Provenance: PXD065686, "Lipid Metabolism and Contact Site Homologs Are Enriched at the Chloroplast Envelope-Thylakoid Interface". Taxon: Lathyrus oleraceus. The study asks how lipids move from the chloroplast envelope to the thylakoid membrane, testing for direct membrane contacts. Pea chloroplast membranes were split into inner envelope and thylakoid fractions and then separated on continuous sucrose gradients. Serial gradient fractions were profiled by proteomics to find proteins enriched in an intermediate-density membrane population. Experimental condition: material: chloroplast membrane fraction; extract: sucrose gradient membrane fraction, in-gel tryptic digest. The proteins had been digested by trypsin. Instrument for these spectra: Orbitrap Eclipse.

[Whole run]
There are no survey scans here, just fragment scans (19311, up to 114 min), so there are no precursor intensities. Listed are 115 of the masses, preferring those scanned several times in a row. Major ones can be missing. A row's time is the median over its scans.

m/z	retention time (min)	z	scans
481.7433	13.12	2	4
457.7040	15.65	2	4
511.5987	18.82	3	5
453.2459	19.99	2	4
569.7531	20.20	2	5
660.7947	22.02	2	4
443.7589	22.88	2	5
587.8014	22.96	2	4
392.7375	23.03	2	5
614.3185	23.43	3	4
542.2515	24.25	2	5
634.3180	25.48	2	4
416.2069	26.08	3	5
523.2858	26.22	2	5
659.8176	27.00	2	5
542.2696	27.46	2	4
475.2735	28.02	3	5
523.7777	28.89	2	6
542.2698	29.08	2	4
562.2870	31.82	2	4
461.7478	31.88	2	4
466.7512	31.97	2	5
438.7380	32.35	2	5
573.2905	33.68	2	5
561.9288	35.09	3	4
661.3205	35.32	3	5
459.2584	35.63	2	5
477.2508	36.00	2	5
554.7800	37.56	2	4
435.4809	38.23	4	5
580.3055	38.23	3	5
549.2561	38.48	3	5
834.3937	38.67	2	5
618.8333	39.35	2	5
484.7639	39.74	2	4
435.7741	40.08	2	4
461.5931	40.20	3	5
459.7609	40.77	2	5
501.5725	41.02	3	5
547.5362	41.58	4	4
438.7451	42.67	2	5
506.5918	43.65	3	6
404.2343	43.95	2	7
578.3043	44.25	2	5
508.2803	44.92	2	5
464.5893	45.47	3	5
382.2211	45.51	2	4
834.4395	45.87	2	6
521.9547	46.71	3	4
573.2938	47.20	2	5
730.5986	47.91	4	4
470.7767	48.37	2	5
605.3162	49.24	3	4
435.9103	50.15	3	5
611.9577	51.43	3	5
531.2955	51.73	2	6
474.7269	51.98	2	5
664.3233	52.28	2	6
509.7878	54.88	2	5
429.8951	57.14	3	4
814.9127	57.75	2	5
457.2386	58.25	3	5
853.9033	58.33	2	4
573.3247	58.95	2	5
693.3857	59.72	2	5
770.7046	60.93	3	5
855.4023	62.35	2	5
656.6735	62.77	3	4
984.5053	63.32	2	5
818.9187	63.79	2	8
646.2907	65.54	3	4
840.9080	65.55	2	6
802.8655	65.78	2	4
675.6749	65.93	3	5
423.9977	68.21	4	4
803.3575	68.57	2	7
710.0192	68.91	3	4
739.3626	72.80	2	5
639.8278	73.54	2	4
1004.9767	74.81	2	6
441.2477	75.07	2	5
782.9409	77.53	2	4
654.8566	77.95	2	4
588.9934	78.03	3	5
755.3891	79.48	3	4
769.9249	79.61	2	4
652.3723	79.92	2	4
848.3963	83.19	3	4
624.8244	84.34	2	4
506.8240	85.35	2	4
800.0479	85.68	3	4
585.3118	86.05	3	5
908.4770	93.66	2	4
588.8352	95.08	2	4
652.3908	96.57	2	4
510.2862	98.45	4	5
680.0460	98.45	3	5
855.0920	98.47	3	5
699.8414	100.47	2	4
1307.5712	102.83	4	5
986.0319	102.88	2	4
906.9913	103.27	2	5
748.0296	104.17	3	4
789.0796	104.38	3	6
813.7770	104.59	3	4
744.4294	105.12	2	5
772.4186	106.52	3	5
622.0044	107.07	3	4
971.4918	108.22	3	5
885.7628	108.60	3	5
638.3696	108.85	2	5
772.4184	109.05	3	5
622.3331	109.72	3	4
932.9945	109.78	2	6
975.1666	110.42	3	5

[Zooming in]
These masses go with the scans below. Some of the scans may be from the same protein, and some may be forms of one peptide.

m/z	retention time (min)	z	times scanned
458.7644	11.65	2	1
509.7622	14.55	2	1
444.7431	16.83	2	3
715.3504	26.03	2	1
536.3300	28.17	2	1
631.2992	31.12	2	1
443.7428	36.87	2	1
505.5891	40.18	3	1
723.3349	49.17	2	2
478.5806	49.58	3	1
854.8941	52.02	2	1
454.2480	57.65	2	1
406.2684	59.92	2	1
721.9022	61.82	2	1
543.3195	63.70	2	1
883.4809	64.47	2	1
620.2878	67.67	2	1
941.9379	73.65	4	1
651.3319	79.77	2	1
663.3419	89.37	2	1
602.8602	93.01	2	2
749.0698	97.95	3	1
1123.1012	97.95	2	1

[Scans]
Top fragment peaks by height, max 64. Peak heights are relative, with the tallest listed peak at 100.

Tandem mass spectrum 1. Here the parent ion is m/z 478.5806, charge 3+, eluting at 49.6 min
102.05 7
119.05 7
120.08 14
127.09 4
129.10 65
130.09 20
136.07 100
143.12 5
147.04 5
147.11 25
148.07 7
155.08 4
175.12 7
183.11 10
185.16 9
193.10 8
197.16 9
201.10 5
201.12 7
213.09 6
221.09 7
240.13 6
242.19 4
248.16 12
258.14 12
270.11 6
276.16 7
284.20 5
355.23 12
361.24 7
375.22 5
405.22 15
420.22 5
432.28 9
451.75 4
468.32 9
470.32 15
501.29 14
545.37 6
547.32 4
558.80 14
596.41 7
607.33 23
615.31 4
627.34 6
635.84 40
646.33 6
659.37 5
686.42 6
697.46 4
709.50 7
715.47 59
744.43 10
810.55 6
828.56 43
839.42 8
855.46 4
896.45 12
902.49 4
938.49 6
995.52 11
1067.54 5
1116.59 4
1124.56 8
Candidate: YGPDVLREEVEK
Assignment confidence: 99%
Ions assigned: 102.05 is immonium E; 129.10 is y1-H2O; 130.09 is y1-NH3; 136.07 is immonium Y; 147.11 is y1; 193.10 is a2; 221.09 is b2; 258.14 is y2-H2O; 270.11 is int(GPD); 276.16 is y2; 375.22 is y3; 405.22 is y10^3; 451.75 is y7^2; 501.29 is y8^2; 558.80 is y9^2; 607.33 is y10^2; 635.84 is y11^2; 902.49 is y7; 1116.59 is y9
Apparently also in the isolation window: KLGLIALTK (2+, m/z 478.83): 242.19 is b2; 248.16 is y2; 361.24 is y3; 432.28 is y4; 545.37 is y5; 596.41 is b6; 709.50 is b7; 715.47 is y7; 810.55 is b8; 828.56 is y8

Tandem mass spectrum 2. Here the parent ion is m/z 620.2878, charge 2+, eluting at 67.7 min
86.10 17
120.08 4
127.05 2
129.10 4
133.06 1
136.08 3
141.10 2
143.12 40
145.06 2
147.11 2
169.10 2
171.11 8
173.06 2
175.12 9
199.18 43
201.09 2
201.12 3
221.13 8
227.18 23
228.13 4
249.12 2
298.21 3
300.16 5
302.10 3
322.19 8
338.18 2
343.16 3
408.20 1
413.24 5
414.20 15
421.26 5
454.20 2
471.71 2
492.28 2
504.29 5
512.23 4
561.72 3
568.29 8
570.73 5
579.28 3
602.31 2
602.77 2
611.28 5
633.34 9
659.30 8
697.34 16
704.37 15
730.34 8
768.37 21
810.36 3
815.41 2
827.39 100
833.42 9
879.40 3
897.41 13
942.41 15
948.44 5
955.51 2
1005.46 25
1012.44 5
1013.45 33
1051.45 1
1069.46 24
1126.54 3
Candidate: GLGDEAEM(+15.99)VFR
Assignment confidence: 99%
Ions assigned: 86.10 is immonium L/I; 120.08 is immonium F; 143.12 is a2; 171.11 is b2; 175.12 is y1; 228.13 is b3; 302.10 is int(GDE); 322.19 is y2; 343.16 is b4; 421.26 is y3; 454.20 is b5-H2O; 504.29 is y4-CH4SO; 568.29 is y4; 611.28 is precursor-H2O^2; 633.34 is y5-CH4SO; 697.34 is y5; 704.37 is y6-CH4SO; 768.37 is y6; 833.42 is y7-CH4SO; 879.40 is y7-H2O; 897.41 is y7; 948.44 is y8-CH4SO; 1005.46 is y9-CH4SO; 1012.44 is y8; 1051.45 is y9-H2O; 1069.46 is y9

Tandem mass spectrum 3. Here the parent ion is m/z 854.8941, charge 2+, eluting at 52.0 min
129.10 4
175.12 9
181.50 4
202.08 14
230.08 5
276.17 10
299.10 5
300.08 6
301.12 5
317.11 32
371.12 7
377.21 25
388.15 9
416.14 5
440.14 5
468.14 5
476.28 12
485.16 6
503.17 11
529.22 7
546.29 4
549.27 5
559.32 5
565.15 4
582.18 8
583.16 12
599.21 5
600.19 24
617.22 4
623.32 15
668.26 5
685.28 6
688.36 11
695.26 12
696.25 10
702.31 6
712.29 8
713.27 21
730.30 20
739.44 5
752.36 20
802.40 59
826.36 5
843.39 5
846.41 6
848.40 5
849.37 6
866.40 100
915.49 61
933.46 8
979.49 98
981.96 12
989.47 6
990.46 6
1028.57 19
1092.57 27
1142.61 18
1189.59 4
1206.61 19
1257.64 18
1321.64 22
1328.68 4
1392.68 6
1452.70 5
Candidate: SNDADNLINEM(+15.99)VTTR
Assignment confidence: 99%
Ions assigned: 175.12 is y1; 202.08 is b2; 230.08 is int(ND); 276.17 is y2; 299.10 is b3-H2O; 300.08 is b3-NH3; 301.12 is int(NDA); 317.11 is b3; 371.12 is b4-NH3; 377.21 is y3; 388.15 is b4; 416.14 is int(NDAD); 476.28 is y4; 485.16 is b5-H2O; 503.17 is b5; 559.32 is y5-CH4SO; 599.21 is b6-H2O; 600.19 is b6-NH3; 617.22 is b6; 623.32 is y5; 688.36 is y6-CH4SO; 712.29 is b7-H2O; 713.27 is b7-NH3; 730.30 is b7; 752.36 is y6; 802.40 is y7-CH4SO; 826.36 is b8-NH3; 843.39 is b8; 848.40 is y7-H2O; 849.37 is y7-NH3; 866.40 is y7; 915.49 is y8-CH4SO; 979.49 is y8; 1028.57 is y9-CH4SO; 1092.57 is y9; 1142.61 is y10-CH4SO; 1189.59 is y10-NH3; 1206.61 is y10; 1257.64 is y11-CH4SO; 1321.64 is y11; 1328.68 is y12-CH4SO; 1392.68 is y12

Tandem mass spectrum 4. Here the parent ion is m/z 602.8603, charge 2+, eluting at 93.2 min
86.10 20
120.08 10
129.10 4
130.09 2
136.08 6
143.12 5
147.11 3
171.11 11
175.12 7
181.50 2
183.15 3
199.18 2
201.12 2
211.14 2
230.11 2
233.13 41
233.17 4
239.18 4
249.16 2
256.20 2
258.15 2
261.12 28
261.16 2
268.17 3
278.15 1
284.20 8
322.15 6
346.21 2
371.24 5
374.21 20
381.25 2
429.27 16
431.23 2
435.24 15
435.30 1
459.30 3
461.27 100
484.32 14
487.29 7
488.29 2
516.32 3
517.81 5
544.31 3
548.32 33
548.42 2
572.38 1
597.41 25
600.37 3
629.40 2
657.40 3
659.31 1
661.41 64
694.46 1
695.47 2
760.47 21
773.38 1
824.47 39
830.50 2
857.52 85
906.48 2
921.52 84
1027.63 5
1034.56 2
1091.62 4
Candidate: LGLPYLLIM(+15.99)R
Assignment confidence: 99%
Ions assigned: 86.10 is immonium L/I; 136.08 is immonium Y; 143.12 is a2; 171.11 is b2; 175.12 is y1; 183.15 is int(LP-CO); 211.14 is int(LP); 233.13 is int(PY-CO); 256.20 is a3; 261.12 is int(PY); 268.17 is int(GLP); 284.20 is b3; 322.15 is y2; 371.24 is y3-CH4SO; 374.21 is int(LPY); 381.25 is b4; 429.27 is y7-CH4SO^2; 431.23 is int(GLPY); 435.24 is y3; 461.27 is y7^2; 484.32 is y4-CH4SO; 487.29 is int(LPYL); 516.32 is a5; 517.81 is y8^2; 544.31 is b5; 548.32 is y4; 597.41 is y5-CH4SO; 600.37 is int(PYLLI); 629.40 is a6; 657.40 is b6; 661.41 is y5; 760.47 is y6-CH4SO; 824.47 is y6; 857.52 is y7-CH4SO; 921.52 is y7; 1027.63 is y9-CH4SO; 1091.62 is y9

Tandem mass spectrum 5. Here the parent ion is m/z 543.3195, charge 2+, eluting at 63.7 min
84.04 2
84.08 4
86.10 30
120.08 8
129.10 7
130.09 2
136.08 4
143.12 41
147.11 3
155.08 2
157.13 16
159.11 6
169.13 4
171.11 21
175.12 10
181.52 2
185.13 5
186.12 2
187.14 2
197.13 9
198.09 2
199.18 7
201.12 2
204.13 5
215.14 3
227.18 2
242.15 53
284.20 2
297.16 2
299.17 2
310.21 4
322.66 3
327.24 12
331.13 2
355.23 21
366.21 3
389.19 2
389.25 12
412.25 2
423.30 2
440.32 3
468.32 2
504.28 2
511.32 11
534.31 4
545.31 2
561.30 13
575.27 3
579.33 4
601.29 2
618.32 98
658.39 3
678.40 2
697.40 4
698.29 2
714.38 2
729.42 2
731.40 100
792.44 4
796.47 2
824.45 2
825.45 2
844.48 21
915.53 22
Candidate: GIAIIGGDTIR
Assignment confidence: 99%
Ions assigned: 86.10 is immonium L/I; 143.12 is a2; 157.13 is int(IA-CO); 171.11 is b2; 175.12 is y1; 185.13 is int(IA); 187.14 is int(TI-CO); 197.13 is int(TI-H2O); 199.18 is int(II-CO); 215.14 is int(TI); 227.18 is int(II); 242.15 is b3; 284.20 is int(IIG); 327.24 is a4; 355.23 is b4; 366.21 is y7^2; 389.25 is y3; 440.32 is a5; 468.32 is b5; 504.28 is y4; 534.31 is precursor-H2O^2; 561.30 is y5; 601.29 is y6-NH3; 618.32 is y6; 714.38 is y7-NH3; 731.40 is y7; 844.48 is y8; 915.53 is y9

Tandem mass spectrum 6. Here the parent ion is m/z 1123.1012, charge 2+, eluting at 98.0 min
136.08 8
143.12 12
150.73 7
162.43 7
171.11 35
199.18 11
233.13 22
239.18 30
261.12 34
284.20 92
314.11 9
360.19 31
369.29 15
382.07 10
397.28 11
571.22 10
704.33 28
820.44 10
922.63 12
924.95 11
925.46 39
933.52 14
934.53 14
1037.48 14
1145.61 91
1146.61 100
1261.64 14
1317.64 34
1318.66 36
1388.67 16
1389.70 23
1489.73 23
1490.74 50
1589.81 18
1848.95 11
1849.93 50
Candidate: VALIPYVTAGDPDLSTTAEALK
Assignment confidence: 90%
Ions assigned: 136.08 is immonium Y; 143.12 is a2; 171.11 is b2; 284.20 is b3; 360.19 is int(PYV); 369.29 is a4; 397.28 is b4; 820.44 is y8; 924.95 is y18^2; 933.52 is y9; 934.53 is y9 iso1; 1145.61 is y11; 1146.61 is y11 iso1; 1317.64 is y13; 1388.67 is y14; 1489.73 is y15; 1848.95 is y18

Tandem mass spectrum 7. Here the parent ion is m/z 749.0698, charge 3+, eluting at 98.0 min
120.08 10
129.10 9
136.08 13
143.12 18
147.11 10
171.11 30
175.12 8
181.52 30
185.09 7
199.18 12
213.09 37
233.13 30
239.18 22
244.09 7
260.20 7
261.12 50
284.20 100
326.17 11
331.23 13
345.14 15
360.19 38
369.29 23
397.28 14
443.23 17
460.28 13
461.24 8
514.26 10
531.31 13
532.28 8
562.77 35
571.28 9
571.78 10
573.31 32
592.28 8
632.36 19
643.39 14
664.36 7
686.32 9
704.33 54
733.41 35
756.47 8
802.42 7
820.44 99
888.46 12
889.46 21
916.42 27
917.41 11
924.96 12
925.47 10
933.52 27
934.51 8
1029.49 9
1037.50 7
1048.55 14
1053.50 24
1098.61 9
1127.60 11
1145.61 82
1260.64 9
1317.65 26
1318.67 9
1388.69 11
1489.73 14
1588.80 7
Same neutral mass as scan 6, at another charge and at about the same time. Recurring here: that scan's b4, y8, y9, y11, y13, y14, y15 and y18^2.
Candidate: VALIPYVTAGDPDLSTTAEALK
Assignment confidence: 99%
Ions assigned: 129.10 is y1-H2O; 136.08 is immonium Y; 143.12 is a2; 147.11 is y1; 171.11 is b2; 185.09 is int(DP-CO); 213.09 is int(DP); 233.13 is int(PY-CO); 244.09 is int(AGD); 260.20 is y2; 261.12 is int(PY); 284.20 is b3; 326.17 is int(PDL); 331.23 is y3; 345.14 is int(TAGD); 360.19 is int(PYV); 369.29 is a4; 397.28 is b4; 460.28 is y4; 461.24 is int(PYVT); 531.31 is y5; 532.28 is int(PYVTA); 573.31 is y11^2; 632.36 is y6; 733.41 is y7; 756.47 is b7; 802.42 is y8-H2O; 820.44 is y8; 924.96 is y18^2; 933.52 is y9; 1048.55 is y10; 1127.60 is y11-H2O; 1145.61 is y11; 1260.64 is y12; 1317.65 is y13; 1388.69 is y14; 1489.73 is y15; 1588.80 is y16

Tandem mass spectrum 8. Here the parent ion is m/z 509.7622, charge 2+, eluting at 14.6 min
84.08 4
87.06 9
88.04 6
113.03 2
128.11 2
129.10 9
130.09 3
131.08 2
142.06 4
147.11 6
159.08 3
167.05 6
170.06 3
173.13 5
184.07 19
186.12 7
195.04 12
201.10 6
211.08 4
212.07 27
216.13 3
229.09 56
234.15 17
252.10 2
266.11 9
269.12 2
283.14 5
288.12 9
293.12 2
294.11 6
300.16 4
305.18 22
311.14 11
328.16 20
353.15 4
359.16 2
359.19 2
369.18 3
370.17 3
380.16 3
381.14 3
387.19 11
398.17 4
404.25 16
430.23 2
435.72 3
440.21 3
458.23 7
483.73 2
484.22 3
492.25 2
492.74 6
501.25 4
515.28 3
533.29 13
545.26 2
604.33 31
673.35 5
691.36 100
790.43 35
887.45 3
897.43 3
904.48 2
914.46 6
Candidate: NNVSAEVASK
Assignment confidence: 99%
Ions assigned: 84.08 is immonium K-NH3; 87.06 is a1; 129.10 is y1-H2O; 130.09 is y1-NH3; 131.08 is int(SA-CO); 147.11 is y1; 159.08 is int(SA); 201.10 is a2; 211.08 is b2-H2O; 212.07 is b2-NH3; 216.13 is y2-H2O; 229.09 is b2; 234.15 is y2; 288.12 is int(SAE); 305.18 is y3; 311.14 is b3-NH3; 328.16 is b3; 387.19 is int(VSAE); 398.17 is b4-NH3; 404.25 is y4; 501.25 is precursor-NH3^2; 515.28 is y5-H2O; 533.29 is y5; 604.33 is y6; 673.35 is y7-H2O; 691.36 is y7; 790.43 is y8; 887.45 is y9-NH3; 904.48 is y9

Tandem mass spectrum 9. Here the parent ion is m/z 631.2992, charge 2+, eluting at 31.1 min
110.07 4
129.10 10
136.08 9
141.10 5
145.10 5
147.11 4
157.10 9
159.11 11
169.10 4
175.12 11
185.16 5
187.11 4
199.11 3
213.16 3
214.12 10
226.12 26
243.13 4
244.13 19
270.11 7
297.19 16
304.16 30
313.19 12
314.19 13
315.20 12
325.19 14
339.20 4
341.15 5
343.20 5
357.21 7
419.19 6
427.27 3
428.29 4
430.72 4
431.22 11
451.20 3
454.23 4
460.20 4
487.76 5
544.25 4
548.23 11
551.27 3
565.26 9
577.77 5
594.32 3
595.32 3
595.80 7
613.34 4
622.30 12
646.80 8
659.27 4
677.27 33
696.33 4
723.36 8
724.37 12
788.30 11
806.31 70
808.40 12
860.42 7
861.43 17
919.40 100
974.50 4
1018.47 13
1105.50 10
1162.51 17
Candidate: VGSVLEEEDER
Assignment confidence: 99%
Ions assigned: 129.10 is a2; 157.10 is b2; 159.11 is int(SV-CO); 169.10 is int(SV-H2O); 175.12 is y1; 185.16 is int(VL-CO); 187.11 is int(SV); 213.16 is int(VL); 226.12 is b3-H2O; 243.13 is int(LE); 244.13 is b3; 304.16 is y2; 315.20 is a4; 325.19 is b4-H2O; 343.20 is b4; 357.21 is int(GSVL); 419.19 is y3; 451.20 is y7-H2O^2; 460.20 is y7^2; 544.25 is y9-H2O^2; 548.23 is y4; 622.30 is precursor-H2O^2; 677.27 is y5; 788.30 is y6-H2O; 806.31 is y6; 919.40 is y7; 1018.47 is y8; 1105.50 is y9; 1162.51 is y10

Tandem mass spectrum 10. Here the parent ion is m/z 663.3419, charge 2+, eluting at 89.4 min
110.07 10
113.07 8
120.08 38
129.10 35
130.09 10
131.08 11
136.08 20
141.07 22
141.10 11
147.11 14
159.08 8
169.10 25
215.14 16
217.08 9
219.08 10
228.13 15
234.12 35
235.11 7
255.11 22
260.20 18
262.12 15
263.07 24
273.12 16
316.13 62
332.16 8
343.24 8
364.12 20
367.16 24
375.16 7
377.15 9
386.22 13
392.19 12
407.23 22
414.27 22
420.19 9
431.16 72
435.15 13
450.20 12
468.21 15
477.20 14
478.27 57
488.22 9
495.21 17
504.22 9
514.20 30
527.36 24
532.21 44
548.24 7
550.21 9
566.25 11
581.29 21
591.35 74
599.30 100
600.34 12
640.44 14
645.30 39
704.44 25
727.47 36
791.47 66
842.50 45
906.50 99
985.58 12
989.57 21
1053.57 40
Candidate: GTNFDSIIAM(+15.99)LK
Assignment confidence: 99%
Ions assigned: 120.08 is immonium F; 129.10 is y1-H2O; 130.09 is y1-NH3; 131.08 is a2; 141.07 is b2-H2O; 147.11 is y1; 159.08 is b2; 255.11 is b3-H2O; 260.20 is y2; 273.12 is b3; 332.16 is int(IAM(+15.99)); 343.24 is y3-CH4SO; 377.15 is int(NFD); 392.19 is a4; 407.23 is y3; 414.27 is y4-CH4SO; 420.19 is b4; 478.27 is y4; 527.36 is y5-CH4SO; 591.35 is y5; 640.44 is y6-CH4SO; 704.44 is y6; 727.47 is y7-CH4SO; 791.47 is y7; 842.50 is y8-CH4SO; 906.50 is y8; 989.57 is y9-CH4SO; 1053.57 is y9

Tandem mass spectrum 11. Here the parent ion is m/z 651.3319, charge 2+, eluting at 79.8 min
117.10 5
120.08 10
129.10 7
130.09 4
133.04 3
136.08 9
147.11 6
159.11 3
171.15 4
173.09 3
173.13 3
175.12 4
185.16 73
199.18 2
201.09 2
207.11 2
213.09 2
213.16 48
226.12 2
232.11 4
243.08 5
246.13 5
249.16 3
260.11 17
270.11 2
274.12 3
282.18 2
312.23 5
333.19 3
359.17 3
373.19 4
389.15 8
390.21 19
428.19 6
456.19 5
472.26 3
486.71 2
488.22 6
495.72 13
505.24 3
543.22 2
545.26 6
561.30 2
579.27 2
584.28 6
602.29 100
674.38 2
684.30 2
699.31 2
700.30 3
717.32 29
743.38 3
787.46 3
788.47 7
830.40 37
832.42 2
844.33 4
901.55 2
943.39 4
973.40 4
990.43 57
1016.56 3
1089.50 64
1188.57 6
Candidate: IVVC(+57.02)LDPDGWK
Assignment confidence: 99%
Ions assigned: 129.10 is y1-H2O; 130.09 is y1-NH3; 133.04 is immonium C(cam); 147.11 is y1; 185.16 is a2; 213.09 is int(DP); 213.16 is b2; 232.11 is int(VC(+57.02)-CO); 246.13 is int(C(+57.02)L-CO); 260.11 is int(VC(+57.02)); 270.11 is int(PDG); 274.12 is int(C(+57.02)L); 312.23 is b3; 333.19 is y2; 359.17 is int(VVC(+57.02)); 373.19 is y3-NH3; 389.15 is int(C(+57.02)LD); 390.21 is y3; 456.19 is int(PDGW); 472.26 is b4; 486.71 is y8-H2O^2; 488.22 is y4-NH3; 495.72 is y8^2; 505.24 is y4; 545.26 is y9^2; 584.28 is y5-H2O; 602.29 is y5; 699.31 is y6-H2O; 700.30 is y6-NH3; 717.32 is y6; 830.40 is y7; 973.40 is y8-NH3; 990.43 is y8; 1089.50 is y9; 1188.57 is y10

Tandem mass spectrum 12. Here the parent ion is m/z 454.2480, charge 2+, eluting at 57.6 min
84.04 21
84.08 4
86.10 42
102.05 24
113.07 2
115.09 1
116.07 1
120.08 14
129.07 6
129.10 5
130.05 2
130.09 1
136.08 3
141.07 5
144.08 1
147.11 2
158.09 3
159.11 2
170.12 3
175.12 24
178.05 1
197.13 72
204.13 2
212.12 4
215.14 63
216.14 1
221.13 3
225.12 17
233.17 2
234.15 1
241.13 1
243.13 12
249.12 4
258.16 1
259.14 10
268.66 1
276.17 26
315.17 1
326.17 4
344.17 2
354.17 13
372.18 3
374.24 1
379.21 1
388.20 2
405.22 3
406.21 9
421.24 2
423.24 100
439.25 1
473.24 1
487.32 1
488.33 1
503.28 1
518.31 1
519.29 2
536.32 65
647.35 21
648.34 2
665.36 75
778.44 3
Candidate: ELEIFTR
Assignment confidence: 99%
Ions assigned: 84.04 is immonium E-H2O; 86.10 is immonium L/I; 102.05 is a1; 120.08 is immonium F; 158.09 is y1-NH3; 175.12 is y1; 215.14 is a2; 221.13 is int(FT-CO); 225.12 is b2-H2O; 243.13 is b2; 249.12 is int(FT); 258.16 is y2-H2O; 259.14 is y2-NH3; 268.66 is y4^2; 276.17 is y2; 354.17 is b3-H2O; 372.18 is b3; 405.22 is y3-H2O; 406.21 is y3-NH3; 423.24 is y3; 518.31 is y4-H2O; 519.29 is y4-NH3; 536.32 is y4; 647.35 is y5-H2O; 648.34 is y5-NH3; 665.36 is y5; 778.44 is y6

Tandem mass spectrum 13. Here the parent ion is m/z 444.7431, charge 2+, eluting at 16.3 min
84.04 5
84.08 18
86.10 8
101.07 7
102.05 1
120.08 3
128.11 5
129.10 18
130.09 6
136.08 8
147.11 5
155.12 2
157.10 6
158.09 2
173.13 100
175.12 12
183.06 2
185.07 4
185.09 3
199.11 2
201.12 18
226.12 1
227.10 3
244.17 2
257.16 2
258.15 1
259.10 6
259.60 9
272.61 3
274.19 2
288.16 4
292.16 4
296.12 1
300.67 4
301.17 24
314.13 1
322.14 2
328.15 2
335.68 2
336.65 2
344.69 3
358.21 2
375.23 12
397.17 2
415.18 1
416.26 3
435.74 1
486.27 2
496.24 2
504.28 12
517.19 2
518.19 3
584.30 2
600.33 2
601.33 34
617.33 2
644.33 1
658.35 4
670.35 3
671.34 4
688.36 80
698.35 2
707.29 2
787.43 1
Candidate: TVSPETVR
Assignment confidence: 99%
Ions assigned: 84.04 is immonium E-H2O; 102.05 is immonium E; 157.10 is int(SP-CO); 158.09 is y1-NH3; 173.13 is a2; 175.12 is y1; 185.09 is int(SP); 199.11 is int(PE-CO); 201.12 is b2; 227.10 is int(PE); 257.16 is y2-NH3; 274.19 is y2; 288.16 is b3; 296.12 is int(SPE-H2O); 301.17 is y5^2; 314.13 is int(SPE); 328.15 is int(PET); 335.68 is y6-H2O^2; 344.69 is y6^2; 358.21 is y3-NH3; 375.23 is y3; 415.18 is int(SPET); 435.74 is precursor-H2O^2; 486.27 is y4-H2O; 496.24 is b5-H2O; 504.28 is y4; 584.30 is y5-NH3; 601.33 is y5; 670.35 is y6-H2O; 671.34 is y6-NH3; 688.36 is y6; 787.43 is y7

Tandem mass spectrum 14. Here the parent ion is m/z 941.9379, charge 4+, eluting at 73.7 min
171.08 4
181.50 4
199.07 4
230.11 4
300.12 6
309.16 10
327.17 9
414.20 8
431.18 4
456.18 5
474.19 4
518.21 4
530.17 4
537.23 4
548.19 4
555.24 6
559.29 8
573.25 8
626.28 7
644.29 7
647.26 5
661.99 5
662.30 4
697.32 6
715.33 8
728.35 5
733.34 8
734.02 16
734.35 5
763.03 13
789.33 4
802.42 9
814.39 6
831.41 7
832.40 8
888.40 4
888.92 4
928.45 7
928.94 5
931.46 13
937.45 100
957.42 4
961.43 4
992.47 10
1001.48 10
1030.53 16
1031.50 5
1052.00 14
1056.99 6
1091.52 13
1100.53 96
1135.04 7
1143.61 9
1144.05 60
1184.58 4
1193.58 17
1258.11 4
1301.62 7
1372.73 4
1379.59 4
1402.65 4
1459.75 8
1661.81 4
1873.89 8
Candidate: STESSVAAVESDSEVSPTQPDSDSTQIVESRPWEK
Assignment confidence: 99%
Ions assigned: 171.08 is b2-H2O; 230.11 is int(TQ); 300.12 is b3-H2O; 309.16 is int(PTQ-H2O); 327.17 is int(PTQ); 414.20 is int(SPTQ); 431.18 is int(VESD); 474.19 is b5-H2O; 559.29 is y4; 573.25 is b6-H2O; 626.28 is int(PTQPDS); 644.29 is b7-H2O; 662.30 is b7; 715.33 is b8-H2O; 733.34 is b8; 734.02 is y19^3; 763.03 is y20^3; 802.42 is y6; 814.39 is b9-H2O; 831.41 is y14^2; 832.40 is b9; 888.92 is y15^2; 928.45 is y16-H2O^2; 928.94 is y16-NH3^2; 931.46 is y7; 937.45 is y16^2; 961.43 is b10; 992.47 is y17-H2O^2; 1001.48 is y17^2; 1030.53 is y8; 1052.00 is y18^2; 1091.52 is y19-H2O^2; 1100.53 is y19^2; 1135.04 is y20-H2O^2; 1143.61 is y9; 1144.05 is y20^2; 1184.58 is y21-H2O^2; 1193.58 is y21^2; 1258.11 is y22^2; 1301.62 is y23^2; 1372.73 is y11; 1379.59 is b14; 1402.65 is y25^2; 1459.75 is y12; 1661.81 is y14; 1873.89 is y16

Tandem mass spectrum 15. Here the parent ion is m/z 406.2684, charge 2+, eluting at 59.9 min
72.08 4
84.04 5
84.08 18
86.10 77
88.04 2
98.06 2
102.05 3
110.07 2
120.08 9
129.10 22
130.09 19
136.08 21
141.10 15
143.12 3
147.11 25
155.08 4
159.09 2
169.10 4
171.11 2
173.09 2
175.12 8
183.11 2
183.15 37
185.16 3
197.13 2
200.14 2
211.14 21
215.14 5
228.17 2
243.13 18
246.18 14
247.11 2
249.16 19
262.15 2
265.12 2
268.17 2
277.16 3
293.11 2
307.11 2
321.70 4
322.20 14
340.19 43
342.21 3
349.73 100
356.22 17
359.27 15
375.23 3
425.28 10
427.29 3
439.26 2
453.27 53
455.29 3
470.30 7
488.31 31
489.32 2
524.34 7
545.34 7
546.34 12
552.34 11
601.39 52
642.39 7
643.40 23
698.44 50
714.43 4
Candidate: LPLELVK
Assignment confidence: 99%
Ions assigned: 72.08 is immonium V; 84.04 is immonium E-H2O; 84.08 is immonium K-NH3; 86.10 is immonium L/I; 102.05 is immonium E; 129.10 is y1-H2O; 130.09 is y1-NH3; 147.11 is y1; 183.15 is a2; 211.14 is b2; 215.14 is int(LE-CO); 228.17 is y2-H2O; 243.13 is int(LE); 246.18 is y2; 340.19 is int(PLE); 342.21 is int(ELV); 349.73 is y6^2; 356.22 is int(LEL); 359.27 is y3; 425.28 is a4; 453.27 is b4; 455.29 is int(LELV); 470.30 is y4-H2O; 488.31 is y4; 552.34 is int(PLELV); 601.39 is y5; 698.44 is y6

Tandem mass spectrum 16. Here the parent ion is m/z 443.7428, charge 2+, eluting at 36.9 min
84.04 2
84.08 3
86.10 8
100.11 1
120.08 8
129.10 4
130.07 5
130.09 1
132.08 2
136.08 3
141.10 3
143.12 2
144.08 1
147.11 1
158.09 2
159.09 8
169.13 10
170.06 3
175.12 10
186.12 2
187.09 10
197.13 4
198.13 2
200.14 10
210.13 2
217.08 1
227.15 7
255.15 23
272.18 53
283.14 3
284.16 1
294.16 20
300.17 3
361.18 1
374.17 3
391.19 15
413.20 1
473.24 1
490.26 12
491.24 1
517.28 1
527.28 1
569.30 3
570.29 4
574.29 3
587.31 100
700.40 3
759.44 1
Candidate: WIPVSER
Assignment confidence: 99%
Ions assigned: 84.04 is immonium E-H2O; 86.10 is immonium L/I; 158.09 is y1-NH3; 159.09 is immonium W; 169.13 is int(PV-CO); 175.12 is y1; 197.13 is int(PV); 217.08 is int(SE); 272.18 is a2; 284.16 is int(PVS); 294.16 is y5^2; 300.17 is b2; 374.17 is y3-NH3; 391.19 is y3; 413.20 is int(PVSE); 473.24 is y4-NH3; 490.26 is y4; 569.30 is y5-H2O; 570.29 is y5-NH3; 587.31 is y5; 700.40 is y6

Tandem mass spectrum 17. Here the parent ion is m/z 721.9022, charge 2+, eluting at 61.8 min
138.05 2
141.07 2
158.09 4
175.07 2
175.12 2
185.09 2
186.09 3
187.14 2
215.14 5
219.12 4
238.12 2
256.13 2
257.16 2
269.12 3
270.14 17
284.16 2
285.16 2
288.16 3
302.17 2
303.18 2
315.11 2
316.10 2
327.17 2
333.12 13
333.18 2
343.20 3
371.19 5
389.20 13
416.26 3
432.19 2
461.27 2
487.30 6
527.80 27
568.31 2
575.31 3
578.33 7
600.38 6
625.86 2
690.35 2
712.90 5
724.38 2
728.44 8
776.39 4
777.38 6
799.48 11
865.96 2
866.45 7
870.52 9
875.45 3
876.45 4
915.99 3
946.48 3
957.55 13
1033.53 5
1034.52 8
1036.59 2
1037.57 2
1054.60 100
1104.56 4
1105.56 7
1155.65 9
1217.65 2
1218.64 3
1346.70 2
Candidate: SSLTPSAAQLALQR
Assignment confidence: 99%
Ions assigned: 158.09 is y1-NH3; 175.07 is b2; 175.12 is y1; 185.09 is int(PS); 187.14 is int(LT-CO); 215.14 is int(LT); 238.12 is int(PSA-H2O); 256.13 is int(PSA); 270.14 is b3-H2O; 284.16 is int(SLT-H2O); 288.16 is b3; 302.17 is int(SLT); 303.18 is y2; 327.17 is int(PSAA); 371.19 is b4-H2O; 389.20 is b4; 416.26 is y3; 487.30 is y4; 527.80 is y10^2; 568.31 is int(PSAAQL); 578.33 is y11^2; 600.38 is y5; 625.86 is y12-H2O^2; 712.90 is precursor-H2O^2; 728.44 is y6; 799.48 is y7; 870.52 is y8; 957.55 is y9; 1036.59 is y10-H2O; 1037.57 is y10-NH3; 1054.60 is y10; 1155.65 is y11
Apparently also in the isolation window: NAM(+15.99)VGGAVTGALASAVSNNKADK (3+, m/z 721.37): 186.09 is b2; 333.12 is b3; 333.18 is y3; 432.19 is b4; 461.27 is y4; 575.31 is y5; 776.39 is y7; 875.45 is y8; 1033.53 is y10; 1104.56 is y11; 1217.65 is y12

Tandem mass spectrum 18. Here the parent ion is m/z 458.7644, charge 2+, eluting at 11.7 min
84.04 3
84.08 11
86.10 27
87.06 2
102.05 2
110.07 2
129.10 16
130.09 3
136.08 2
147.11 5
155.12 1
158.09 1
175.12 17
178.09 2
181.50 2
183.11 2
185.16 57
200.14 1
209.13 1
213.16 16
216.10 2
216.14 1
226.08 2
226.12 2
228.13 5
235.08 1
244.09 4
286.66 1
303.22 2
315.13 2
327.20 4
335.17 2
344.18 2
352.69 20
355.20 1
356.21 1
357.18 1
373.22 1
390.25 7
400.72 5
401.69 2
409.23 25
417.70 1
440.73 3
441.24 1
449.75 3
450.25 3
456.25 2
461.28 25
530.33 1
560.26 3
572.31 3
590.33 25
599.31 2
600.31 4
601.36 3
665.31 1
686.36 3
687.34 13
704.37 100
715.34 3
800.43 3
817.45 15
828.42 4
Candidate: VLNEASKR
Assignment confidence: 99%
Ions assigned: 84.04 is immonium E-H2O; 84.08 is immonium K-NH3; 86.10 is immonium L/I; 87.06 is immonium N; 102.05 is immonium E; 158.09 is y1-NH3; 175.12 is y1; 185.16 is a2; 213.16 is b2; 216.10 is int(NE-CO); 216.14 is int(SK); 226.08 is int(NE-H2O); 228.13 is int(LN); 244.09 is int(NE); 286.66 is y5-H2O^2; 303.22 is y2; 315.13 is int(NEA); 327.20 is b3; 344.18 is y6-NH3^2; 352.69 is y6^2; 357.18 is int(LNE); 373.22 is y3-NH3; 390.25 is y3; 400.72 is y7-NH3^2; 409.23 is y7^2; 456.25 is b4; 461.28 is y4; 572.31 is y5-H2O; 590.33 is y5; 686.36 is y6-H2O; 687.34 is y6-NH3; 704.37 is y6; 800.43 is y7-NH3; 817.45 is y7

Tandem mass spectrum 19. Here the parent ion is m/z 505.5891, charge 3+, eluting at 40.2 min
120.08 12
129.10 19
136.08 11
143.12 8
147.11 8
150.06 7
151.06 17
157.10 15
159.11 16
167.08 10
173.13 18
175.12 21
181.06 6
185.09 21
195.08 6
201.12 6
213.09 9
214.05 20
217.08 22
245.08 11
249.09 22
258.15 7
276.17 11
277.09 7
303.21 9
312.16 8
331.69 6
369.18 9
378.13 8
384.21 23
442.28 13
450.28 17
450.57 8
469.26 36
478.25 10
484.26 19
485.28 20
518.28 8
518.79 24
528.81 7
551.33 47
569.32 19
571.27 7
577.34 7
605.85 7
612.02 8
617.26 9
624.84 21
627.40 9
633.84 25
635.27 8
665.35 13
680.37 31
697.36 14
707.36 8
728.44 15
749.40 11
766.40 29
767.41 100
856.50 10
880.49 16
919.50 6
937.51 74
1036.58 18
Candidate: TM(+15.99)ETVGLSETFKR
Assignment confidence: 99%
Ions assigned: 120.08 is immonium F; 129.10 is int(VG-CO); 157.10 is int(VG); 173.13 is int(TV-CO); 175.12 is y1; 185.09 is b2-CH4SO; 201.12 is int(TV); 217.08 is int(SE); 249.09 is b2; 258.15 is int(TVG); 276.17 is y4^2; 277.09 is int(M(+15.99)E); 303.21 is y2; 331.69 is y5-H2O^2; 378.13 is b3; 384.21 is y6^2; 450.28 is y3; 469.26 is y8^2; 484.26 is precursor-CH4SO^3; 518.79 is y9^2; 551.33 is y4; 569.32 is y10^2; 571.27 is b6-CH4SO; 617.26 is b6-H2O; 624.84 is y11-H2O^2; 633.84 is y11^2; 635.27 is b6; 680.37 is y5; 707.36 is y12^2; 749.40 is y6-H2O; 767.41 is y6; 880.49 is y7; 919.50 is y8-H2O; 937.51 is y8; 1036.58 is y9

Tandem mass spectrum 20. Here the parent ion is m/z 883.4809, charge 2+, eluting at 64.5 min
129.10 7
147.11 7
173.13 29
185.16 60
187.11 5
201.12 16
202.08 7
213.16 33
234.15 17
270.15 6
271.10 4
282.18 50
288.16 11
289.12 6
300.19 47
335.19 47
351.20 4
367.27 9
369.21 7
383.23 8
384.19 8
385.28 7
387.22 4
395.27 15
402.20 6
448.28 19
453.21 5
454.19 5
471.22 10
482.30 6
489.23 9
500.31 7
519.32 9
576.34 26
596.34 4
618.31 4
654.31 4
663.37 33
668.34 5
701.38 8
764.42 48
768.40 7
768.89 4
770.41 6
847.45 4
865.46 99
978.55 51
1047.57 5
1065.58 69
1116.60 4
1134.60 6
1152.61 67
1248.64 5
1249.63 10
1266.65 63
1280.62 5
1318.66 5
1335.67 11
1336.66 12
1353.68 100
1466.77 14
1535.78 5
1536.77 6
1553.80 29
Candidate: LVSLSNSSLTTSGAITSK
Assignment confidence: 99%
Ions assigned: 129.10 is y1-H2O; 147.11 is y1; 173.13 is int(SL-CO); 185.16 is a2; 187.11 is int(VS); 201.12 is int(SL); 202.08 is int(SN); 213.16 is b2; 234.15 is y2; 270.15 is int(SLS-H2O); 271.10 is int(SNS-H2O); 282.18 is b3-H2O; 288.16 is int(SLS); 289.12 is int(SNS); 300.19 is b3; 335.19 is y3; 387.22 is int(VSLS); 395.27 is b4-H2O; 402.20 is int(SLSN); 448.28 is y4; 482.30 is b5-H2O; 500.31 is b5; 519.32 is y5; 576.34 is y6; 596.34 is b6-H2O; 663.37 is y7; 668.34 is y14-H2O^2; 701.38 is b7; 764.42 is y8; 768.40 is y16-H2O^2; 768.89 is y16-NH3^2; 770.41 is b8-H2O; 847.45 is y9-H2O; 865.46 is y9; 978.55 is y10; 1047.57 is y11-H2O; 1065.58 is y11; 1134.60 is y12-H2O; 1152.61 is y12; 1248.64 is y13-H2O; 1249.63 is y13-NH3; 1266.65 is y13; 1335.67 is y14-H2O; 1336.66 is y14-NH3; 1353.68 is y14; 1466.77 is y15; 1535.78 is y16-H2O; 1536.77 is y16-NH3; 1553.80 is y16

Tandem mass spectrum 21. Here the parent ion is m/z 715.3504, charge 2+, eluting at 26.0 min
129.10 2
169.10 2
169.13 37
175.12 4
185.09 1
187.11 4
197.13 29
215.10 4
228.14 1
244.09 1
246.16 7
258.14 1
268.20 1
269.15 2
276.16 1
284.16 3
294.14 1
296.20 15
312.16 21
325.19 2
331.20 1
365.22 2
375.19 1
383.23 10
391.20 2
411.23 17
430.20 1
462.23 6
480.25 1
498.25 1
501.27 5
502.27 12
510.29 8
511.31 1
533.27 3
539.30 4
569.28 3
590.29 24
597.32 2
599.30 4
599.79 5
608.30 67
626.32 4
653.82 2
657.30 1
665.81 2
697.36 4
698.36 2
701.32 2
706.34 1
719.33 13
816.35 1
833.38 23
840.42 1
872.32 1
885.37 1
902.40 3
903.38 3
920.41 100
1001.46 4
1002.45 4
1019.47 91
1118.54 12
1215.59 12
Candidate: VDPVVSNEGASEAR
Assignment confidence: 99%
Ions assigned: 169.13 is int(PV-CO); 175.12 is y1; 187.11 is a2; 197.13 is int(PV); 215.10 is b2; 244.09 is int(NE); 246.16 is y2; 284.16 is a3; 294.14 is b3-H2O; 296.20 is int(PVV); 312.16 is b3; 383.23 is a4; 411.23 is b4; 462.23 is y4; 510.29 is b5; 533.27 is y5; 590.29 is y6; 597.32 is b6; 599.30 is y12-H2O^2; 599.79 is y12-NH3^2; 608.30 is y12^2; 657.30 is y13-NH3^2; 665.81 is y13^2; 701.32 is y7-H2O; 719.33 is y7; 816.35 is y8-NH3; 833.38 is y8; 840.42 is b8; 902.40 is y9-H2O; 903.38 is y9-NH3; 920.41 is y9; 1001.46 is y10-H2O; 1002.45 is y10-NH3; 1019.47 is y10; 1118.54 is y11; 1215.59 is y12

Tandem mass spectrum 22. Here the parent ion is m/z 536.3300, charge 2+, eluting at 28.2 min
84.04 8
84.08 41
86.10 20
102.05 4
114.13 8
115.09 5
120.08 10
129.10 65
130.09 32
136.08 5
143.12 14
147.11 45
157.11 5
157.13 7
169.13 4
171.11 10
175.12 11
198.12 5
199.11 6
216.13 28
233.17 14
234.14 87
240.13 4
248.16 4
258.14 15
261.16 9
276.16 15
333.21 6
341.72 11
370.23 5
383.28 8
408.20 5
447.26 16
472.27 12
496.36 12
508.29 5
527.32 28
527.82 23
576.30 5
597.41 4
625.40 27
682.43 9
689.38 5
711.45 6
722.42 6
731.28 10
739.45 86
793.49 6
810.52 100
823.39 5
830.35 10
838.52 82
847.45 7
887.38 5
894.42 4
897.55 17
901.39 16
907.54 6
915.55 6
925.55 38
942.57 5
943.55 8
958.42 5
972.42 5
Candidate: RLILEGGVSK
Assignment confidence: 99%
Ions assigned: 84.04 is immonium E-H2O; 84.08 is immonium K-NH3; 86.10 is immonium L/I; 102.05 is immonium E; 129.10 is y1-H2O; 130.09 is y1-NH3; 147.11 is y1; 216.13 is y2-H2O; 234.14 is y2; 333.21 is y3; 341.72 is b6^2; 370.23 is b7^2; 383.28 is b3; 447.26 is y5; 496.36 is b4; 527.32 is precursor-H2O^2; 527.82 is precursor-NH3^2; 576.30 is y6; 597.41 is a5; 625.40 is b5; 682.43 is b6; 689.38 is y7; 711.45 is a7; 722.42 is b7-NH3; 739.45 is b7; 810.52 is a8; 838.52 is b8; 897.55 is a9; 907.54 is b9-H2O; 915.55 is y9; 925.55 is b9

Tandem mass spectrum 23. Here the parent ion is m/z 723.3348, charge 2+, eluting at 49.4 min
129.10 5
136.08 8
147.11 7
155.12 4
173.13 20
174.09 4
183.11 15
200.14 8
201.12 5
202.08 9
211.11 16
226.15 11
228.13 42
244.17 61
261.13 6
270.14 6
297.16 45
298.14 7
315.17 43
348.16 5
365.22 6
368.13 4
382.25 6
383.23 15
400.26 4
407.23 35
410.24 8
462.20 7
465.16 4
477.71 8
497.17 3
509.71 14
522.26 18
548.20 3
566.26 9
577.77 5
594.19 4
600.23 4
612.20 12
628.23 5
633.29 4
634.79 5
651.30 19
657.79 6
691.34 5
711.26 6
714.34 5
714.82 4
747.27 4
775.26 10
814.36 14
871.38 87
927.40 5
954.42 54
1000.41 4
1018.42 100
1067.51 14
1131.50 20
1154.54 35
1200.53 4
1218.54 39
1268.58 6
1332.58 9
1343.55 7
Candidate: INSIM(+15.99)GYEDYPK
Assignment confidence: 99%
Ions assigned: 129.10 is y1-H2O; 136.08 is immonium Y; 147.11 is y1; 173.13 is int(SI-CO); 174.09 is int(NS-CO); 183.11 is int(SI-H2O); 200.14 is a2; 201.12 is int(SI); 202.08 is int(NS); 211.11 is b2-NH3; 226.15 is y2-H2O; 228.13 is b2; 244.17 is y2; 261.13 is int(IM(+15.99)); 297.16 is b3-H2O; 298.14 is b3-NH3; 315.17 is b3; 348.16 is int(SIM(+15.99)); 368.13 is int(M(+15.99)GY); 407.23 is y3; 410.24 is b4-H2O; 462.20 is int(NSIM(+15.99)); 465.16 is int(GYED); 477.71 is y8-CH4SO^2; 497.17 is int(M(+15.99)GYE); 509.71 is y8^2; 522.26 is y4; 566.26 is y9^2; 633.29 is y5-H2O; 651.30 is y5; 657.79 is y11-H2O^2; 691.34 is precursor-CH4SO^2; 714.82 is precursor-NH3^2; 814.36 is y6; 871.38 is y7; 954.42 is y8-CH4SO; 1000.41 is y8-H2O; 1018.42 is y8; 1067.51 is y9-CH4SO; 1131.50 is y9; 1154.54 is y10-CH4SO; 1200.53 is y10-H2O; 1218.54 is y10; 1268.58 is y11-CH4SO; 1332.58 is y11

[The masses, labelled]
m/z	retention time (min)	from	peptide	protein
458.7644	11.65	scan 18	VLNEASKR	Pentatricopeptide repeat-containing protein (A0A9D5APR3)
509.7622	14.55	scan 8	NNVSAEVASK	Triosephosphate isomerase, chloroplastic (A0A9D5B0R7)
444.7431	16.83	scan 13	TVSPETVR	Zinc protease PQQL-like (A0A9D4VG01)
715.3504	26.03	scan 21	VDPVVSNEGASEAR	Ascorbate transporter (A0A9D4XX09)
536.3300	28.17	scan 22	RLILEGGVSK	Ascorbate transporter (A0A9D4XX09)
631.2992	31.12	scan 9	VGSVLEEEDER	Zinc protease PQQL-like (A0A9D4VG01)
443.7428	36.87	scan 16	WIPVSER	Ascorbate transporter (A0A9D4XX09)
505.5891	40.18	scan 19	TM(+15.99)ETVGLSETFKR	CTPxI (A0A9D4XQU6)
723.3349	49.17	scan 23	INSIM(+15.99)GYEDYPK	50S ribosomal protein L21, chloroplastic (A0A9D4WEE1)
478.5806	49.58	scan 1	YGPDVLREEVEK	PURA
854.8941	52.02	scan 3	SNDADNLINEM(+15.99)VTTR	Pentatricopeptide repeat-containing protein (A0A9D5APR3)
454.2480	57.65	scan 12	ELEIFTR	CTPxI (A0A9D4XQU6)
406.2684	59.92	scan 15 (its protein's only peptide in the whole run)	LPLELVK	Zinc metalloprotease egy1 (A0A9D5B2Z6) (rests on one peptide)
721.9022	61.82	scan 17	SSLTPSAAQLALQR	Zinc protease PQQL-like (A0A9D4VG01)
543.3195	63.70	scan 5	GIAIIGGDTIR	Variant 3 (A0A9D5BB75)
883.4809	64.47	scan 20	LVSLSNSSLTTSGAITSK	Pentatricopeptide repeat-containing protein (A0A9D5APR3)
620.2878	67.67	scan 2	GLGDEAEM(+15.99)VFR	Pentatricopeptide repeat-containing protein (A0A9D5APR3)
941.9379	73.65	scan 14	STESSVAAVESDSEVSPTQPDSDSTQIVESRPWEK	50S ribosomal protein L21, chloroplastic (A0A9D4WEE1)
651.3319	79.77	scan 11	IVVC(+57.02)LDPDGWK	lactoylglutathione lyase (A0A9D4WKA8)
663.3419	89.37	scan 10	GTNFDSIIAM(+15.99)LK	CTPxI (A0A9D4XQU6)
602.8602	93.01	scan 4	LGLPYLLIM(+15.99)R	Ascorbate transporter (A0A9D4XX09)
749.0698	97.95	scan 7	VALIPYVTAGDPDLSTTAEALK	CTPxI (A0A9D4XQU6)
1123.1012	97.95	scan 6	VALIPYVTAGDPDLSTTAEALK	CTPxI (A0A9D4XQU6)

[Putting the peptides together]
- Scans 2, 3, 18 and 20: 4 peptides of Pentatricopeptide repeat-containing protein (KIW84_041768, A0A9D5APR3). These scans cover residues 258-268, 610-624, 687-694 and 817-834 of its 861 residues.
- Scans 4, 16, 21 and 22: 4 peptides of Ascorbate transporter (KIW84_033599, A0A9D4XX09). These scans cover residues 108-121, 230-239, 260-266 and 335-344 of its 557 residues.
- Scans 6, 7, 10, 12 and 19: 4 peptides of CTPxI (KIW84_031560, A0A9D4XQU6). These scans cover residues 44-56, 63-84, 121-132 and 298-304 of its 311 residues.
- Scans 9, 13 and 17: 3 peptides of Zinc protease PQQL-like (KIW84_070554, A0A9D4VG01). These scans cover residues 69-79, 209-216 and 930-943 of its 1019 residues.
- Scans 14 and 23: 2 peptides of 50S ribosomal protein L21, chloroplastic (KIW84_065065, A0A9D4WEE1). These scans cover residues 61-95 and 195-206 of its 217 residues.